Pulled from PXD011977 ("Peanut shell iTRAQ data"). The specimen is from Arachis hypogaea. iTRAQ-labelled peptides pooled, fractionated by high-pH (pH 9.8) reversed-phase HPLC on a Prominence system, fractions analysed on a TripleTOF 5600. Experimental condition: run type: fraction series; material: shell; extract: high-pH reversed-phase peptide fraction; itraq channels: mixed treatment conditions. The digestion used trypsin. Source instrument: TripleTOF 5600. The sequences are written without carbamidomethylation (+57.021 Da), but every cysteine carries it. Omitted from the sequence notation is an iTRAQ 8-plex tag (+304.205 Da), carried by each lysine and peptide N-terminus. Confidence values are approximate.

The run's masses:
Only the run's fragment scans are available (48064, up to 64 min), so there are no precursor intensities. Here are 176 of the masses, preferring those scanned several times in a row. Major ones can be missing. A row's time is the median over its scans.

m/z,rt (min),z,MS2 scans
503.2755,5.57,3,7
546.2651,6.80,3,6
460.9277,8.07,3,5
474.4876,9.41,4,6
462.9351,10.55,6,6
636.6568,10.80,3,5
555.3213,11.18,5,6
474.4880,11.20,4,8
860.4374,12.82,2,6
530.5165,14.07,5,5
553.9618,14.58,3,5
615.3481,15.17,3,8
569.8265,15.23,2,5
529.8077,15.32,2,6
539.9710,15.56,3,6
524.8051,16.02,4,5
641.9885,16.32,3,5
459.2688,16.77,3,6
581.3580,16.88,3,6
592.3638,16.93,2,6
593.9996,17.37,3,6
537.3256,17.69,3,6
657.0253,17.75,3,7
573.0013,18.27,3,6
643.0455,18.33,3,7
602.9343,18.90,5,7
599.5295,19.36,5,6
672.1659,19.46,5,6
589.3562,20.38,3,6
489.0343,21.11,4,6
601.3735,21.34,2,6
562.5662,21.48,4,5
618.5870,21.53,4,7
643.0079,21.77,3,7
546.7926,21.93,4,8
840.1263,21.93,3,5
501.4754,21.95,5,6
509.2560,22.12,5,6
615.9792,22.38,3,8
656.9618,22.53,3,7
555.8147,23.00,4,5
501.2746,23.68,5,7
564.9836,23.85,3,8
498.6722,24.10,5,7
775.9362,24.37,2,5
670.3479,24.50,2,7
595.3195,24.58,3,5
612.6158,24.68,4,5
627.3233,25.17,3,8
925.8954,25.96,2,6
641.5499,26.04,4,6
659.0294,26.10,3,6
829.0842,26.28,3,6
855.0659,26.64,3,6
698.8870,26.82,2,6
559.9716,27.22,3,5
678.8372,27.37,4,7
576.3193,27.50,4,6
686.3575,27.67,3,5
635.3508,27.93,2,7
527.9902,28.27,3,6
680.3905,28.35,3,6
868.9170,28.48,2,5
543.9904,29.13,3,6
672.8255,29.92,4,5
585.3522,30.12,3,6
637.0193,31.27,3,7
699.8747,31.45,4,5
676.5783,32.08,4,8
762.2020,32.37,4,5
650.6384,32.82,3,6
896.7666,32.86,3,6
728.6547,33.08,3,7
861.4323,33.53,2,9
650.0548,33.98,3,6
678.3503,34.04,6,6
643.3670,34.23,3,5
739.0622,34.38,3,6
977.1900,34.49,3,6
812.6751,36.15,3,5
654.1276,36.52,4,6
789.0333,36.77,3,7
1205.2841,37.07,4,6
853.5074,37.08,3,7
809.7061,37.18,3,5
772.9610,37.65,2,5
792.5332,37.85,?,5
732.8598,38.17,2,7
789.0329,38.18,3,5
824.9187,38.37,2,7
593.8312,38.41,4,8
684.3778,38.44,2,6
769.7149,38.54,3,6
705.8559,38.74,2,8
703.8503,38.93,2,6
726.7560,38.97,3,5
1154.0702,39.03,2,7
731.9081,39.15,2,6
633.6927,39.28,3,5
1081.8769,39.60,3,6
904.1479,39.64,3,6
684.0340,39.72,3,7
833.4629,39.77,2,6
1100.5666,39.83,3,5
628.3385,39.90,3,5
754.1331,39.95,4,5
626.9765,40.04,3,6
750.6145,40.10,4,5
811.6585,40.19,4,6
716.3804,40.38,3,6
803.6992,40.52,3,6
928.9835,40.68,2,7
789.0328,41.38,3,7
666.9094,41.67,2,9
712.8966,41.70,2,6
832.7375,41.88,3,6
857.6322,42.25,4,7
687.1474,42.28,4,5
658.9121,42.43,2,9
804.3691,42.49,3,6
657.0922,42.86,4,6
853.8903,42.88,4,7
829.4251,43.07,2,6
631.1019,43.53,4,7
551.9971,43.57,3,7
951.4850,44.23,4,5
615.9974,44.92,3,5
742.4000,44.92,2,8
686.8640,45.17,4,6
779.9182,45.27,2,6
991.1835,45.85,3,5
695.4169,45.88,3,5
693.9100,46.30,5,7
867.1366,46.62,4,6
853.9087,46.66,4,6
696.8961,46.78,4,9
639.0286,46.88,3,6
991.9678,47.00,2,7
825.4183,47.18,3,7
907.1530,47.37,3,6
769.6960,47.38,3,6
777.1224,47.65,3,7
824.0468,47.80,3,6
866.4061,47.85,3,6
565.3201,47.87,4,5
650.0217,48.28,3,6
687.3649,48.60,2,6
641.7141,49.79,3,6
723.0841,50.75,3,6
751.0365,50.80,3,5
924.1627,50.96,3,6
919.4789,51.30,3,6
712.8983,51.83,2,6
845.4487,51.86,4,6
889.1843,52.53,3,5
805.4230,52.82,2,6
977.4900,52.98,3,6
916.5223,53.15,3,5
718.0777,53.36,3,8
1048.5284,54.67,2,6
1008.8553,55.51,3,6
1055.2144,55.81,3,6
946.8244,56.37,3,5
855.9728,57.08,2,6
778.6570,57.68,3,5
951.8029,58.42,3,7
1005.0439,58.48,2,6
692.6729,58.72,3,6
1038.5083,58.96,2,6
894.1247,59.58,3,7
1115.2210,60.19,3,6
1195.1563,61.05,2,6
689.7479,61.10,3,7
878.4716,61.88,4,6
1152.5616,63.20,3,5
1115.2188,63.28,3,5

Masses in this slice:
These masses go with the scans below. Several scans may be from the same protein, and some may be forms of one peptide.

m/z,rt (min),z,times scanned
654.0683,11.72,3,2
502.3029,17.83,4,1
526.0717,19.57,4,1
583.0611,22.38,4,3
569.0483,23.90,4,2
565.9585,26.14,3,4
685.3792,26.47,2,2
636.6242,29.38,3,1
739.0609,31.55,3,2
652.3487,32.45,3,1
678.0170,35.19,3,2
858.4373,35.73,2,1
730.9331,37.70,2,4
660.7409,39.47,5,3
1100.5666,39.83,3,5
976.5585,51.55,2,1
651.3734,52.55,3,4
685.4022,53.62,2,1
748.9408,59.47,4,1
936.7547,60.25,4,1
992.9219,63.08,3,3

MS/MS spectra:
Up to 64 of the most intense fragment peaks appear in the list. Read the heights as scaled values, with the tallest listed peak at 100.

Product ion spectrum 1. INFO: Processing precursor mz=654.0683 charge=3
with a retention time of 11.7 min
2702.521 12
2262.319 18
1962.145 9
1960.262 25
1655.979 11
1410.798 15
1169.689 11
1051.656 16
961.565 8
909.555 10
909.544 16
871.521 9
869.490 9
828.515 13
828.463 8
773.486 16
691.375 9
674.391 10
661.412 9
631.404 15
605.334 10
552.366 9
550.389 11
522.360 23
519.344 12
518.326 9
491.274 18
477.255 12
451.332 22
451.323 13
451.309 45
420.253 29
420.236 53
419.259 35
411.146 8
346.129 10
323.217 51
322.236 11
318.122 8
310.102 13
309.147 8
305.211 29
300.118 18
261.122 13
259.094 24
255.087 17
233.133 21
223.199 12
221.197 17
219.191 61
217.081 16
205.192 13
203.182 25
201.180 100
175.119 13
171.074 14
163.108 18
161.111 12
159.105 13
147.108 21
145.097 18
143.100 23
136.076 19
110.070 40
Explained peaks:
451.323 y_1 +K
550.389 y_2 +V
1051.656 y_6
420.236 b_1 +D
477.255 b_2 +G
909.555 b_3 +K
1169.689 b_5 +PY
1410.798 b_7 +IQ
661.412 y_3-17
136.076 imm Y
305.211 intact tag
Leading candidate: DGKPYIQVK, probability 0.90

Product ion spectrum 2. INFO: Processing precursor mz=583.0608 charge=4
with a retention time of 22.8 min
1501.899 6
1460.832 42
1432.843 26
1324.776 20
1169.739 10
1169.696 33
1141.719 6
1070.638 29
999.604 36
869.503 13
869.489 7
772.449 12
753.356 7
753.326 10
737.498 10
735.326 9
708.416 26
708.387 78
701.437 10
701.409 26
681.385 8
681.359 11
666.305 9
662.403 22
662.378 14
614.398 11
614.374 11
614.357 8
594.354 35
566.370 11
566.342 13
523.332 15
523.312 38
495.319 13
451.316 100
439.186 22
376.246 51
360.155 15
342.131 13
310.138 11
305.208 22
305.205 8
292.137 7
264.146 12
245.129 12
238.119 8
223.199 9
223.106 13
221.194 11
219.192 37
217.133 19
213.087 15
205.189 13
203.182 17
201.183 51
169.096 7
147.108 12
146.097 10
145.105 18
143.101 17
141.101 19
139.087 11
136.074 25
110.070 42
Explained peaks:
451.316 y_1 +K
614.374 y_2 +Y
701.409 y_3 +S
772.449 y_4 +A
869.503 y_5 +P
376.246 b_1 +A
523.312 b_2 +F
594.354 b_3 +A
708.387 b_4 +N
495.319 a_2
566.370 a_3
310.138 int(PPD)
666.305 int(PPDELN)
136.074 imm Y
305.208 intact tag
Leading candidate: AFANPPDELNSPASYK, probability 0.99

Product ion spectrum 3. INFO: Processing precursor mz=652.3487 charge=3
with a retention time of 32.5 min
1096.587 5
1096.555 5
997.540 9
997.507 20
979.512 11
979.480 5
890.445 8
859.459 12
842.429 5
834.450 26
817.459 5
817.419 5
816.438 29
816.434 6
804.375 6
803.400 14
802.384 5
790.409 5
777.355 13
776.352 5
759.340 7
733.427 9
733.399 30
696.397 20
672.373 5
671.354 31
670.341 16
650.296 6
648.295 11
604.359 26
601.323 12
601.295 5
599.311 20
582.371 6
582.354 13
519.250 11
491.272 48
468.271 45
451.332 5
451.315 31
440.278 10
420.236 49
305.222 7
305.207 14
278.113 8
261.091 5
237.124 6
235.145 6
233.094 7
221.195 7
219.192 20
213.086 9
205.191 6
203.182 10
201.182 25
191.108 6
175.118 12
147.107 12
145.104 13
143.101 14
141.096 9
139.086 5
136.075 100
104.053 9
Explained peaks:
451.315 y_1 +K
582.354 y_2 +M
696.397 y_3 +N
859.459 y_4 +Y
420.236 b_1 +N[Deamidated]
491.272 b_2 +A
604.359 b_3 +L
733.399 b_4 +E
834.450 b_5 +T
997.507 b_6 +Y
842.429 y_4-17
816.438 b_5-18
817.419 b_5-17
278.113 int(YN)
104.053 imm M
136.075 imm Y
Leading candidate: N[Deamidated]ALETYVYNMK, probability 0.99

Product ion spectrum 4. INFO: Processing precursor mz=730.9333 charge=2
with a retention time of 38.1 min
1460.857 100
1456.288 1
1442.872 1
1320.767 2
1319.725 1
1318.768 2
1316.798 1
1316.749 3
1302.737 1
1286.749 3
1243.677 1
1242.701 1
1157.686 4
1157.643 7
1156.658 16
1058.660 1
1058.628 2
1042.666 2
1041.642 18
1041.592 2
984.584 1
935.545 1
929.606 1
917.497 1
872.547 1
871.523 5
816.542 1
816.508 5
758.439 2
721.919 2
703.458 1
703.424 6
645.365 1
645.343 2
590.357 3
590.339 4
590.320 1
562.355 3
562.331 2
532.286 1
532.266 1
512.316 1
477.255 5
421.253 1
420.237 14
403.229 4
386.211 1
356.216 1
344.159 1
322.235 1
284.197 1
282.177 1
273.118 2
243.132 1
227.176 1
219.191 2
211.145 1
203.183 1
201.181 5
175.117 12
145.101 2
Explained peaks:
175.117 y_1 +R
403.229 y_3 +LD
532.266 y_4 +E
645.365 y_5 +L
758.439 y_6 +L
871.523 y_7 +L
984.584 y_8 +I
1041.642 y_9 +G
420.237 b_1 +D
477.255 b_2 +G
590.339 b_3 +I
703.424 b_4 +L
816.508 b_5 +L
929.606 b_6 +L
1058.628 b_7 +E
1286.749 b_9 +LD
273.118 y_2-17
512.316 y_9-18^2
562.355 a_3
721.919 precursor-18^2
1460.857 precursor
284.197 int(GIL)
356.216 int(LLE)
Leading candidate: DGILLLELDR, probability 0.99

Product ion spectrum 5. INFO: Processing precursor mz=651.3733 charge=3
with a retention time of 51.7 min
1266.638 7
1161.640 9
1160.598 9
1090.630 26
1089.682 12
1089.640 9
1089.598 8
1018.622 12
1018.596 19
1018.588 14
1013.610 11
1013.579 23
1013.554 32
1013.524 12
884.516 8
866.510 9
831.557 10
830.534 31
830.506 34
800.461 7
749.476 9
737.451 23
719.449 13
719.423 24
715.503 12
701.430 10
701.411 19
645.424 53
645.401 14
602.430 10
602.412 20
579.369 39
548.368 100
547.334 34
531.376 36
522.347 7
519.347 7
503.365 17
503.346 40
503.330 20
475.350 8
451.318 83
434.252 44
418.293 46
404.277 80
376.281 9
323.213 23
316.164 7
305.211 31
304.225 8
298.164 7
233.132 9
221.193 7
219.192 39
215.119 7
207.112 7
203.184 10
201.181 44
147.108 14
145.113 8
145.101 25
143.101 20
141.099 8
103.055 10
Explained peaks:
451.318 y_1 +K
548.368 y_2 +P
645.424 y_3 +P
323.213 y_3^2
404.277 b_1 +V
503.346 b_2 +V
737.451 b_4 +FS
884.516 b_5 +F
1013.554 b_6 +E
719.449 b_4-18
866.510 b_5-18
376.281 a_1
475.350 a_2
305.211 intact tag
Leading candidate: VVFSFEFFPPK, probability 0.99

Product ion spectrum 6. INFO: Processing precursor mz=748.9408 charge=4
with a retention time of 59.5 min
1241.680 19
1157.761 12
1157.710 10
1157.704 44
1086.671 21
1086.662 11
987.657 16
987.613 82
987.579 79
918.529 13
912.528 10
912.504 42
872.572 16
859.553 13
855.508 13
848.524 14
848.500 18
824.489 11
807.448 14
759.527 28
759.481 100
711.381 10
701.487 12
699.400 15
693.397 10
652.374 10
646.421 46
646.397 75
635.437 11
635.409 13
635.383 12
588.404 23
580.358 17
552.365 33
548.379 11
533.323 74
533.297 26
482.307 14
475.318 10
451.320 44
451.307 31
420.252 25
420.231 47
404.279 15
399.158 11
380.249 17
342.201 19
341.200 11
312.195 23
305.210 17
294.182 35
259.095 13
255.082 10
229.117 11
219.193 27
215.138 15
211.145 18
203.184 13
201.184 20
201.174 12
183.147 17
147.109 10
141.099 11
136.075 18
Explained peaks:
451.320 y_1 +K
552.365 y_2 +T
699.400 y_3 +M[Oxidation]
912.504 y_6 +GGV
1241.680 y_9 +ETV
918.529 y_15^2
533.323 b_2 +DI
646.397 b_3 +L
759.481 b_4 +L
872.572 b_5 +L
987.613 b_6 +D
1086.671 b_7 +V
1157.710 b_8 +A
341.200 y_3-18^2
342.201 int(LLD)
Leading candidate: DILLLDVAPLTLGIETVGGVM[Oxidation]TK, probability 0.99
Probable second peptide in the scan: VALITGITGQDGSYLTEFLMEK/4 at m/z 749.41, with b_2 475.318, y_2 580.358, b_3 588.404, b_4 701.487, y_4 824.489, b_6 859.553

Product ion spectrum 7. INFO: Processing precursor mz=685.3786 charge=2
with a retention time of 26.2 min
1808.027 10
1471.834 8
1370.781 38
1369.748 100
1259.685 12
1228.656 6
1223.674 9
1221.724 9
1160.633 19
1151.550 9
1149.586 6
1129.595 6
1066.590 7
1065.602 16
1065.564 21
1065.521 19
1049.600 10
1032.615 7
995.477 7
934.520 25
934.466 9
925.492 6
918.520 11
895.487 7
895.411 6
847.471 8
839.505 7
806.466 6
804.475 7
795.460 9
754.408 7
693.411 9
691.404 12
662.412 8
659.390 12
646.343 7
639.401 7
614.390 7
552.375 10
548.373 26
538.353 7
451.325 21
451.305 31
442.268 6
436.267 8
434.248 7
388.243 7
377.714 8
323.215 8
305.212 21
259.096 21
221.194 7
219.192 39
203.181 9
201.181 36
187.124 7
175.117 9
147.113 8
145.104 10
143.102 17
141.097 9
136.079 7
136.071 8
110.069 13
Explained peaks:
175.117 y_1 +R
659.390 y_6
806.466 y_7 +F
934.520 y_9 +GA
1369.748 precursor
305.212 intact tag
Leading candidate: MGAFTLGVNR, probability 0.90

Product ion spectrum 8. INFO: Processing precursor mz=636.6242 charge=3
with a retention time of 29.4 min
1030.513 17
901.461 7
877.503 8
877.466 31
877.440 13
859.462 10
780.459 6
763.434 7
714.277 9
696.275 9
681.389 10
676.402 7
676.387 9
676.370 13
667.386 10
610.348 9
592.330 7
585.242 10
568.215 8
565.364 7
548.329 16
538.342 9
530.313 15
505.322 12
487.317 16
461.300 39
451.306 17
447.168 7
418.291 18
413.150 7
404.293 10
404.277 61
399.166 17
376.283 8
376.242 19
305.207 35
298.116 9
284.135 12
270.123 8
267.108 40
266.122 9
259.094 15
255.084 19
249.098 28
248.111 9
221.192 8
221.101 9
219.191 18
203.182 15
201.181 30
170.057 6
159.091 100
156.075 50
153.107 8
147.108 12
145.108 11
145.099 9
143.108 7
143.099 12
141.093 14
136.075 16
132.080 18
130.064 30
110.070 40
Explained peaks:
156.075 y_1 +H
284.135 y_2 +Q
399.166 y_3 +D
585.242 y_4 +W
714.277 y_5 +E
404.277 b_1 +V
461.300 b_2 +G
548.329 b_3 +S
676.387 b_4 +Q
763.434 b_5 +S
877.466 b_6 +N
266.122 y_2-18
267.108 y_2-17
568.215 y_4-17
696.275 y_5-18
530.313 b_3-18
859.462 b_6-18
376.283 a_1
447.168 int(WME)
110.070 imm H
159.091 imm W
Leading candidate: VGSQSNWMEWDQH, probability 0.99

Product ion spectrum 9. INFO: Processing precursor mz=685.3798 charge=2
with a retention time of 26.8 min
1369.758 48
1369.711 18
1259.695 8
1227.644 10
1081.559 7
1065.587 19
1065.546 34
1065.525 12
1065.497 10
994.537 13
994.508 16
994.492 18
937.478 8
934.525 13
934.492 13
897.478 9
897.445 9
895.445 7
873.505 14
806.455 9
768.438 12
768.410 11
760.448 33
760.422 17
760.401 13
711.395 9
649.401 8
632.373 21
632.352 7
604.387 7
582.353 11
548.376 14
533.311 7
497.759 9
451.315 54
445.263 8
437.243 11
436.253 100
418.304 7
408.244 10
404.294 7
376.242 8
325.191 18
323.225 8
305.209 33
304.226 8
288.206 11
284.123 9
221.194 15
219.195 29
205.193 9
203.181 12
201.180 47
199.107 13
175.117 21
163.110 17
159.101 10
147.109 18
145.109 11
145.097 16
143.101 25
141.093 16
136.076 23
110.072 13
Same precursor as scan 7. The peaks in common include scan 7's y_1, y_7 and y_9.
Explained peaks:
175.117 y_1 +R
806.455 y_7
934.525 y_9 +GA
436.253 b_1 +M
1369.758 precursor
Leading candidate: MGAFTLGVNR, probability 0.90

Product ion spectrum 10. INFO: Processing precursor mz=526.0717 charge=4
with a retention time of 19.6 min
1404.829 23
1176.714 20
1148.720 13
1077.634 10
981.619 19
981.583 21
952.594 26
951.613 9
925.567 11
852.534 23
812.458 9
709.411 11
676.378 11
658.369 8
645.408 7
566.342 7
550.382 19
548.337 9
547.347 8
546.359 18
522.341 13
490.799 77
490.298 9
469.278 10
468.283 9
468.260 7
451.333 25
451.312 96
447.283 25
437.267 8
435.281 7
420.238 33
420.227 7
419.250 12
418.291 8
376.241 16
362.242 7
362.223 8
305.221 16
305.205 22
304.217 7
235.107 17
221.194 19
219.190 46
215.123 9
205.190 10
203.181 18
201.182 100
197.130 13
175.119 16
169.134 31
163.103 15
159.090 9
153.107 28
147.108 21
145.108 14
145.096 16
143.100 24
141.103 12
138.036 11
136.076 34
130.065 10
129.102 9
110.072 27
Explained peaks:
451.312 y_1 +K
550.382 y_2 +V
925.567 y_5 +IDF
420.238 b_1 +D
852.534 b_2 +K
490.799 b_3^2 +Q
1077.634 b_4 +P
1176.714 b_5 +V
645.408 b_6^2 +I
1404.829 b_7 +D
952.594 a_3
1148.720 a_5
Leading candidate: DKQPVIDFVK, probability 0.99

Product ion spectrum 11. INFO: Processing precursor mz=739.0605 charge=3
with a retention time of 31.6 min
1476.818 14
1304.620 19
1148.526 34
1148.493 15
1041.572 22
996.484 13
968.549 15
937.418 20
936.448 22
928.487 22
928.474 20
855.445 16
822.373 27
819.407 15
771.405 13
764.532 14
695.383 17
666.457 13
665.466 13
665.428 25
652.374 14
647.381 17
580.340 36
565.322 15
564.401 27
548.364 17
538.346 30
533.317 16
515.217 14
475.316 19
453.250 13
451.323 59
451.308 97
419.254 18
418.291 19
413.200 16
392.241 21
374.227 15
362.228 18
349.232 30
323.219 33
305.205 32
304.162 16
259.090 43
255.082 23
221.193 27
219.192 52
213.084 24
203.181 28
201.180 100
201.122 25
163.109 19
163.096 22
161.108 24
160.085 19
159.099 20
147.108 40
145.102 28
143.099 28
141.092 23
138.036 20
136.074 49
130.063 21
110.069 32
Explained peaks:
451.323 y_1 +K
564.401 y_2 +I
665.466 y_3 +T
764.532 y_4 +V
936.448 b_5
1148.526 b_7 +PD
1304.620 b_9 +VG
Leading candidate: SWEDNPDVGFVTIK, probability 0.90

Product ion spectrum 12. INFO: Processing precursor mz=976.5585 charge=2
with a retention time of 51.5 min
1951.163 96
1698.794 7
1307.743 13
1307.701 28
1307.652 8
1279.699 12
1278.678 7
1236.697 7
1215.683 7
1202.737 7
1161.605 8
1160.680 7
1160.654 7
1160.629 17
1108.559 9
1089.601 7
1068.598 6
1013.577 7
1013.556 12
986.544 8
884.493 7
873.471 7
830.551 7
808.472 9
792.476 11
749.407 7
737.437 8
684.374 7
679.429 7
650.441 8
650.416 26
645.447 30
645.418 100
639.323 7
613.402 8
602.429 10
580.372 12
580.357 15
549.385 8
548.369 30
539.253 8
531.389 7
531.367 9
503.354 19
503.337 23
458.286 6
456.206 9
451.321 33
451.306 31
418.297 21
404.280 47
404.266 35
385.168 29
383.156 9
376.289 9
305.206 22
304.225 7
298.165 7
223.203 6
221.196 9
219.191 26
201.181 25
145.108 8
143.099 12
The same neutral mass as scan 5, at another charge and at about the same time. Recurring here: that scan's b_1, b_2, b_4, b_6, y_1, y_2 and y_3.
Explained peaks:
451.321 y_1 +K
548.369 y_2 +P
645.418 y_3 +P
1068.598 y_6 +EFF
1215.683 y_7 +F
404.280 b_1 +V
503.354 b_2 +V
650.416 b_3 +F
737.437 b_4 +S
1013.556 b_6 +FE
1160.629 b_7 +F
1307.701 b_8 +F
376.289 a_1
1279.699 a_8
Leading candidate: VVFSFEFFPPK, probability 0.99

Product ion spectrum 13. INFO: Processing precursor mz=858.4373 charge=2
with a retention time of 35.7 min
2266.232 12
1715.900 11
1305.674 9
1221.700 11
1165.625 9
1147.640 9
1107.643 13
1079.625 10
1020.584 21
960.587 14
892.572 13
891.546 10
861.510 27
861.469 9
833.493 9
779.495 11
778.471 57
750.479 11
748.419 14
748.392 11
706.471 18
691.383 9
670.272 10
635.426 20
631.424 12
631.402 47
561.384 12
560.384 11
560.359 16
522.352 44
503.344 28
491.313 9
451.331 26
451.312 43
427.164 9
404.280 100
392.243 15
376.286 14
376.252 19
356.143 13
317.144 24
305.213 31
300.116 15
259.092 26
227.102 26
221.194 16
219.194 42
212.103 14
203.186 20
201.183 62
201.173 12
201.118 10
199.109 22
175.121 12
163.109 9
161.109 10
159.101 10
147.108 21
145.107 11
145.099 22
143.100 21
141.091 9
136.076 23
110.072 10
Explained peaks:
317.144 y_3 +PNS
392.243 b_1 +S
491.313 b_2 +V
691.383 b_4 +AE
748.419 b_5 +G
861.510 b_6 +L
1107.643 b_8 +VF
300.116 y_3-17
136.076 imm Y
305.213 intact tag
Leading candidate: SVAEGLVFEYPNS, probability 0.90

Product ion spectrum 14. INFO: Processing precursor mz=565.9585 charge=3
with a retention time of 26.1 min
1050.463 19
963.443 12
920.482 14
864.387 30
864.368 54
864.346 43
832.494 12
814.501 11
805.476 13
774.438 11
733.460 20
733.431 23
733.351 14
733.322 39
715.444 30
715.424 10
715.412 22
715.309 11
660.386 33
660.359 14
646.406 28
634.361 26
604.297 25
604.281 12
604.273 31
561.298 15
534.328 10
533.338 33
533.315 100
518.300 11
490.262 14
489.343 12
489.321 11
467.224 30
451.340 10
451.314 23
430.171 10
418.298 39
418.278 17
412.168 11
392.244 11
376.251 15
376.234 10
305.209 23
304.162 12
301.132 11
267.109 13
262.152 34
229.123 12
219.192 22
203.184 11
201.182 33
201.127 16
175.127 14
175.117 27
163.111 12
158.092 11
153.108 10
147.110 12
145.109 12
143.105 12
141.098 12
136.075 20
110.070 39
Explained peaks:
175.117 y_1 +R
304.162 y_2 +E
467.224 y_3 +Y
604.281 y_4 +H
733.322 y_5 +E
864.368 y_6 +M
963.443 y_7 +V
1050.463 y_8 +S
418.298 b_1 +L
533.315 b_2 +D
646.406 b_3 +L
733.431 b_4 +S
832.494 b_5 +V
158.092 y_1-17
715.309 y_5-18
715.424 b_4-18
814.501 b_5-18
430.171 int(EHY)
110.070 imm H
136.075 imm Y
305.209 intact tag
Leading candidate: LDLSVMEHYER, probability 0.99

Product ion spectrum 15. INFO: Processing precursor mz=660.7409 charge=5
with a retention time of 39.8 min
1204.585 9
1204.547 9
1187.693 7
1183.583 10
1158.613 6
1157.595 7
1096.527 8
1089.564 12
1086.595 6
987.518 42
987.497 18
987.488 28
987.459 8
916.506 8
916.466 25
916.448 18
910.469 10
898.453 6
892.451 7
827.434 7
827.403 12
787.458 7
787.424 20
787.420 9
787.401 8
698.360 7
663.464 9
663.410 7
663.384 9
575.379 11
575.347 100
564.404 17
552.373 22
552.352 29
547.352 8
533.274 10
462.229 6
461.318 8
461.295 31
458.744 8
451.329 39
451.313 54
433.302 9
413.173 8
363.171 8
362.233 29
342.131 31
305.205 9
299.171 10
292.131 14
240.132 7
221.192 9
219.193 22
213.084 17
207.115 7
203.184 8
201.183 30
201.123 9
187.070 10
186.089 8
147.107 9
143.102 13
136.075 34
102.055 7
Explained peaks:
451.313 y_1 +K
552.373 y_2 +T
910.469 y_6
1096.527 y_8 +GE
1183.583 y_9 +S
362.233 b_1 +G
461.295 b_2 +V
575.347 b_3 +N
787.424 b_5 +PD
916.466 b_6 +E
987.497 b_7 +A
1086.595 b_8 +V
1157.595 b_9 +A
663.410 y_3-18
892.451 y_6-18
898.453 b_6-18
433.302 a_2
547.352 a_3
186.089 int(QG)
187.070 int(GE)
201.123 int(SI)
213.084 int(PD)
299.171 int(AVQ)
102.055 imm E
136.075 imm Y
Leading candidate: GVNPDEAVAYGAAVQGSILSGEGGDETK, probability 0.90

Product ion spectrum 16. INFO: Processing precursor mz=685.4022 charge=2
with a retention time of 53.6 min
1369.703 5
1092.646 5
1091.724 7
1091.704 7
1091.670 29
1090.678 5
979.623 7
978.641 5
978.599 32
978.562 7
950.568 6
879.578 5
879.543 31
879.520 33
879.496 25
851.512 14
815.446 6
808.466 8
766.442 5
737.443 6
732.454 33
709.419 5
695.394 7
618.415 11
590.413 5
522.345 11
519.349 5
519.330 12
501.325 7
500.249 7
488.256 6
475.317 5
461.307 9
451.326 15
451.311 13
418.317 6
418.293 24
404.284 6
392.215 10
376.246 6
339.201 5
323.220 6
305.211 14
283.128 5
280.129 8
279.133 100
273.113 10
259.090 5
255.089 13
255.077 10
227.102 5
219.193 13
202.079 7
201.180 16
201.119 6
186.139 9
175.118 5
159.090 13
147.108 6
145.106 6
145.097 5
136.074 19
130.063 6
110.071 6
Explained peaks: none
Leading candidate: no confident match

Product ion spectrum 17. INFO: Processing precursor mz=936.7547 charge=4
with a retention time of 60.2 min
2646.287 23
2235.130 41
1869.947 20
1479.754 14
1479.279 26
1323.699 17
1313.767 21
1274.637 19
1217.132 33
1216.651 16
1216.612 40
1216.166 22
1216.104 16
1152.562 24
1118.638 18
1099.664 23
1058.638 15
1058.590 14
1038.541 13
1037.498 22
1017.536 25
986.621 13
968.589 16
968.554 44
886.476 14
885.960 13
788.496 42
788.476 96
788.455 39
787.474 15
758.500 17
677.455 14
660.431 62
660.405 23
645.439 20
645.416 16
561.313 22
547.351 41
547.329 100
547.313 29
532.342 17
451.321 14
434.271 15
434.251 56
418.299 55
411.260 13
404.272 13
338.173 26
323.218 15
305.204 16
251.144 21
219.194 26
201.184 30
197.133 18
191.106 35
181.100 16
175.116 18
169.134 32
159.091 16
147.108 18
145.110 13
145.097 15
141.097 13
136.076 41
Explained peaks:
175.116 y_1 +R
561.313 y_4 +IWS
1037.498 y_8
885.960 y_11^2 +WKD
1869.947 y_12 +V
2235.130 y_15 +SFM
1216.104 y_17^2 +PV
434.251 b_1 +E
547.329 b_2 +I
660.431 b_3 +I
788.476 b_4 +Q
1099.664 b_7 +PTI
1313.767 b_9 +VD
968.589 b_6-18
411.260 int(PTIV)
159.091 imm W
1216.612 y_17^2 M+1
Leading candidate: EIIQPTIVDPVSFMVWKDEAFEIWSR, probability 0.90

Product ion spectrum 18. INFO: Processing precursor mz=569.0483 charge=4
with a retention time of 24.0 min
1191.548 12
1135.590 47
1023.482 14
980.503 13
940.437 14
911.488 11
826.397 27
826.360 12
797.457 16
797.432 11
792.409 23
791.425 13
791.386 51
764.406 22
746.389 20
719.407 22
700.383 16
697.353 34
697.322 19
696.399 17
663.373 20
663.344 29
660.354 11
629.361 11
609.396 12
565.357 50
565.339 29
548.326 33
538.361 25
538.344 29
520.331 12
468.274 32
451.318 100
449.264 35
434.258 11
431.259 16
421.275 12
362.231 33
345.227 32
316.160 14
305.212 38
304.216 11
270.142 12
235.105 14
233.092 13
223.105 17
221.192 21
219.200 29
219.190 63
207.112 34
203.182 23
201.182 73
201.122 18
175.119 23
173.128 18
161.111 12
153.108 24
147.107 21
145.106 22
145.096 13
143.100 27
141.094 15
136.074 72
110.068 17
Explained peaks:
451.318 y_1 +K
538.344 y_2 +S
609.396 y_3 +A
362.231 b_1 +G
449.264 b_2 +S
548.326 b_3 +V
663.373 b_4 +D
764.406 b_5 +T
911.488 b_6 +F
431.259 b_2-18
746.389 b_5-18
980.503 b_7-18
421.275 a_2
520.331 a_3
136.074 imm Y
305.212 intact tag
Leading candidate: GSVDTFSYSSLTDASK, probability 0.99

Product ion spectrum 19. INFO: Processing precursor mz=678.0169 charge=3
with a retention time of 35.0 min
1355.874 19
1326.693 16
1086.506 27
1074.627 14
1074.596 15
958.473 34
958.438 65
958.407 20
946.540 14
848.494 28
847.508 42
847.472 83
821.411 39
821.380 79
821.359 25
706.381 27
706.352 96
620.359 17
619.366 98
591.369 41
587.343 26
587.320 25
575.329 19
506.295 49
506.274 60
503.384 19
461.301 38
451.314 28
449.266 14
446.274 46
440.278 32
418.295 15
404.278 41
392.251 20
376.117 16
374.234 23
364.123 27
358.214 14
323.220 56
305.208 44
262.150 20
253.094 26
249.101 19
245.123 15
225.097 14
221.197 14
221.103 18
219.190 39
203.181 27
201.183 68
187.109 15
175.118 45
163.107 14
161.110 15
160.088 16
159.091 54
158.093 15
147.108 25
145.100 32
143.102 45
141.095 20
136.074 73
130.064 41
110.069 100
Explained peaks:
175.118 y_1 +R
262.150 y_2 +S
446.274 y_4 +AL
706.352 y_6 +ME
821.380 y_7 +D
958.438 y_8 +H
1086.506 y_9 +Q
392.251 b_1 +S
449.266 b_2 +G
506.295 b_3 +G
619.366 b_4 +L
847.472 b_6 +LD
946.540 b_7 +V
1074.596 b_8 +Q
1326.693 b_10 +HD
158.093 y_1-17
245.123 y_2-17
358.214 y_3-17
376.117 int(DME)
110.069 imm H
Leading candidate: SGGLLDVQHDMEALSR, probability 0.99

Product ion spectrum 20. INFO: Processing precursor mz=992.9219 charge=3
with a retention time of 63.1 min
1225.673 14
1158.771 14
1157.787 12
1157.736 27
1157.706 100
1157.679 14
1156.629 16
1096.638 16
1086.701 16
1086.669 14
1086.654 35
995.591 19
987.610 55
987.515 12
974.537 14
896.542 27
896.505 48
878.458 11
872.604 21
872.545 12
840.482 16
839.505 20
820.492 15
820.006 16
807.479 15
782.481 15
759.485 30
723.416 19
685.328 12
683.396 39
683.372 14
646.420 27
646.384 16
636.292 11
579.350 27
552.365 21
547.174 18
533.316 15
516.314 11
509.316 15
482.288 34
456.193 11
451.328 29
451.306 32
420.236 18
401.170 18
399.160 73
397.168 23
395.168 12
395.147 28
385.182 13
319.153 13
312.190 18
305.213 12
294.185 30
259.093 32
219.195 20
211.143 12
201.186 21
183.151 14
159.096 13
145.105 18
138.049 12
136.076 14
Relative to scan 6, this peptide measures about 15.99 Da lighter. Recurring here: scan 6's b_2, b_4, b_6, b_7, b_8 and y_2. Shifted by that mass: that scan's y_3 to 683.396, y_6 to 896.505, y_9 to 1225.673.
Explained peaks:
552.365 y_2 +TK
683.396 y_3 +M
782.481 y_4 +V
839.505 y_5 +G
896.505 y_6 +G
995.591 y_7 +V
1096.638 y_8 +T
1225.673 y_9 +E
420.236 b_1 +D
533.316 b_2 +I
646.420 b_3 +L
759.485 b_4 +L
987.610 b_6 +LD
1086.669 b_7 +V
1157.706 b_8 +A
1157.679 y_20-17^2
312.190 int(PLT)
305.213 intact tag
Leading candidate: DILLLDVAPLTLGIETVGGVMTK, probability 0.99

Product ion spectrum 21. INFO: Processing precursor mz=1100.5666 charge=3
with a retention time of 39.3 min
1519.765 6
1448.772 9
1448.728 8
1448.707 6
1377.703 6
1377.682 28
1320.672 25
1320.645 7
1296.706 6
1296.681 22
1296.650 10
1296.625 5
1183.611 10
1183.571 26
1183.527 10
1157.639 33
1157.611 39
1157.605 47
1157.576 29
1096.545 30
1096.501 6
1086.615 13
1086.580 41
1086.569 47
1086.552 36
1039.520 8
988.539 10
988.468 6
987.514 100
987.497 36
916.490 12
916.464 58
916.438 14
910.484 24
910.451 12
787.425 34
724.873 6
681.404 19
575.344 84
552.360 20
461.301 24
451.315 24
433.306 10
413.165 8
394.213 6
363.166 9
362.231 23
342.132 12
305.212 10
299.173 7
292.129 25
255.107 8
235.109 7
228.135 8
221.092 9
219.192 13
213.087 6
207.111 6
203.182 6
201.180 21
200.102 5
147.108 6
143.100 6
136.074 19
The same neutral mass as scan 15, in a different charge state. Shared peaks include that scan's b_6, b_7, b_9, y_1, y_2, y_6, y_8 and y_9.
Explained peaks:
451.315 y_1 +K
552.360 y_2 +T
681.404 y_3 +E
910.484 y_6 +GGD
1039.520 y_7 +E
1096.545 y_8 +G
1183.571 y_9 +S
1296.650 y_10 +L
362.231 b_1 +G
461.301 b_2 +V
575.344 b_3 +N
787.425 b_5 +PD
916.464 b_6 +E
987.497 b_7 +A
1086.569 b_8 +V
1157.611 b_9 +A
1320.672 b_10 +Y
1377.703 b_11 +G
1448.728 b_12 +A
1519.765 b_13 +A
1183.611 y_22-18^2
433.306 a_2
200.102 int(GAA)
207.111 int(AY-28)
213.087 int(PD)
221.092 int(YG)
228.135 int(VQ)
235.109 int(AY)
292.129 int(AYG)
299.173 int(AVQ)
363.166 int(AYGA)
413.165 int(PDEA)
136.074 imm Y
305.212 intact tag
Leading candidate: GVNPDEAVAYGAAVQGSILSGEGGDETK, probability 0.99

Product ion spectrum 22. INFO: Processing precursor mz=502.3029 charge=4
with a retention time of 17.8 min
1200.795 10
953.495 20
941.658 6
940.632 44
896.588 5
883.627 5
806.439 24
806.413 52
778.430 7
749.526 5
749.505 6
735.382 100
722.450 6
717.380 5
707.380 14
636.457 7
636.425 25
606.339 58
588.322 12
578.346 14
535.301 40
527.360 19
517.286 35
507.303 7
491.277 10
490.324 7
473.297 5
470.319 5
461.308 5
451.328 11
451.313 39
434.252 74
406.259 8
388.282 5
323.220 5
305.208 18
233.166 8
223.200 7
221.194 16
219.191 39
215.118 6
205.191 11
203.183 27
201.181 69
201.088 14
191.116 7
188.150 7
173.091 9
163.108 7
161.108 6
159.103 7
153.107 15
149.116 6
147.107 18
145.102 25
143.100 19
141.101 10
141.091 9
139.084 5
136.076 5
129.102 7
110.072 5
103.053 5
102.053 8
Explained peaks:
451.313 y_1 +K
883.627 y_2 +K
940.632 y_3 +G
527.360 y_4^2 +L
1200.795 y_5 +F
636.425 y_6^2 +A
434.252 b_1 +E
535.301 b_2 +T
606.339 b_3 +A
735.382 b_4 +E
806.413 b_5 +A
953.495 b_6 +F
517.286 b_2-18
588.322 b_3-18
717.380 b_4-18
406.259 a_1
507.303 a_2
578.346 a_3
173.091 int(TA)
201.088 int(AE)
490.324 int(GK)
102.053 imm E
Leading candidate: ETAEAFLGKK, probability 0.99

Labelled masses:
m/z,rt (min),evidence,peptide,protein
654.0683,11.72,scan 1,DGKPYIQVK,Luminal-binding protein (A0A444ZZY1)
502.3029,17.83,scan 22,ETAEAFLGKK,Luminal-binding protein (A0A444ZZY1)
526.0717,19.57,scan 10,DKQPVIDFVK,Methyltransferase (A0A445BI49)
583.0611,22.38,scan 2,AFANPPDELNSPASYK,DUF3700 domain-containing protein (A0A445BYK5)
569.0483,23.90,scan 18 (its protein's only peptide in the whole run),GSVDTFSYSSLTDASK,plant cystathionine gamma-synthase (A0A445B325) (rests on one peptide)
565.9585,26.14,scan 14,LDLSVMEHYER,Methyltransferase (A0A445BI49)
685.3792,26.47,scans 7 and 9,MGAFTLGVNR,Glutamate dehydrogenase (A0A445ARZ8)
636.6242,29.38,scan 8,VGSQSNWMEWDQH,DUF3700 domain-containing protein (A0A445BYK5)
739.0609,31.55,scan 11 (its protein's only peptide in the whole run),SWEDNPDVGFVTIK,3-hydroxyisobutyryl-CoA hydrolase (A0A445EH80) (rests on one peptide)
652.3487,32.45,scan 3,N[Deamidated]ALETYVYNMK,Luminal-binding protein (A0A444ZZY1)
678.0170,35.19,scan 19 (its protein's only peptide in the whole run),SGGLLDVQHDMEALSR,threonine synthase (A0A444WMV1) (rests on one peptide)
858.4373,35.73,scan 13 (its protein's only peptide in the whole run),SVAEGLVFEYPNS,DJ-1/PfpI domain-containing protein (A0A444X357) (rests on one peptide)
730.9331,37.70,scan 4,DGILLLELDR,Methyltransferase (A0A445BI49)
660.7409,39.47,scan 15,GVNPDEAVAYGAAVQGSILSGEGGDETK,Luminal-binding protein (A0A444ZZY1)
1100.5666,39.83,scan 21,GVNPDEAVAYGAAVQGSILSGEGGDETK,Luminal-binding protein (A0A444ZZY1)
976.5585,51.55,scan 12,VVFSFEFFPPK,Methylenetetrahydrofolate reductase (A0A445ETR1)
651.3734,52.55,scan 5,VVFSFEFFPPK,Methylenetetrahydrofolate reductase (A0A445ETR1)
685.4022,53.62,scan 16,no label,-
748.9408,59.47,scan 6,DILLLDVAPLTLGIETVGGVM[Oxidation]TK,Luminal-binding protein (A0A444ZZY1)
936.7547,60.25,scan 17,EIIQPTIVDPVSFMVWKDEAFEIWSR,Methylenetetrahydrofolate reductase (A0A445ETR1)
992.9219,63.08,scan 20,DILLLDVAPLTLGIETVGGVMTK,Luminal-binding protein (A0A444ZZY1)

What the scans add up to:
- Scans 1, 3, 6, 15, 20, 21 and 22: 5 peptides of Luminal-binding protein (Ahy_B03g064609, A0A444ZZY1). These scans cover residues 129-137, 161-170, 393-443 and 571-581 of its 668 residues.
- Scans 2 and 8: 2 peptides of DUF3700 domain-containing protein (Ahy_A08g040233, A0A445BYK5). These scans cover residues 8-23 and 243-255 of its 255 residues.
- Scans 4, 10 and 14: 3 peptides of Methyltransferase (Ahy_A09g043400, A0A445BI49). These scans cover residues 117-127, 303-312 and 569-578 of its 624 residues.
- Scans 5, 12 and 17: 2 peptides of Methylenetetrahydrofolate reductase (Ahy_A01g003736, A0A445ETR1). These scans cover residues 18-28 and 526-551 of its 596 residues.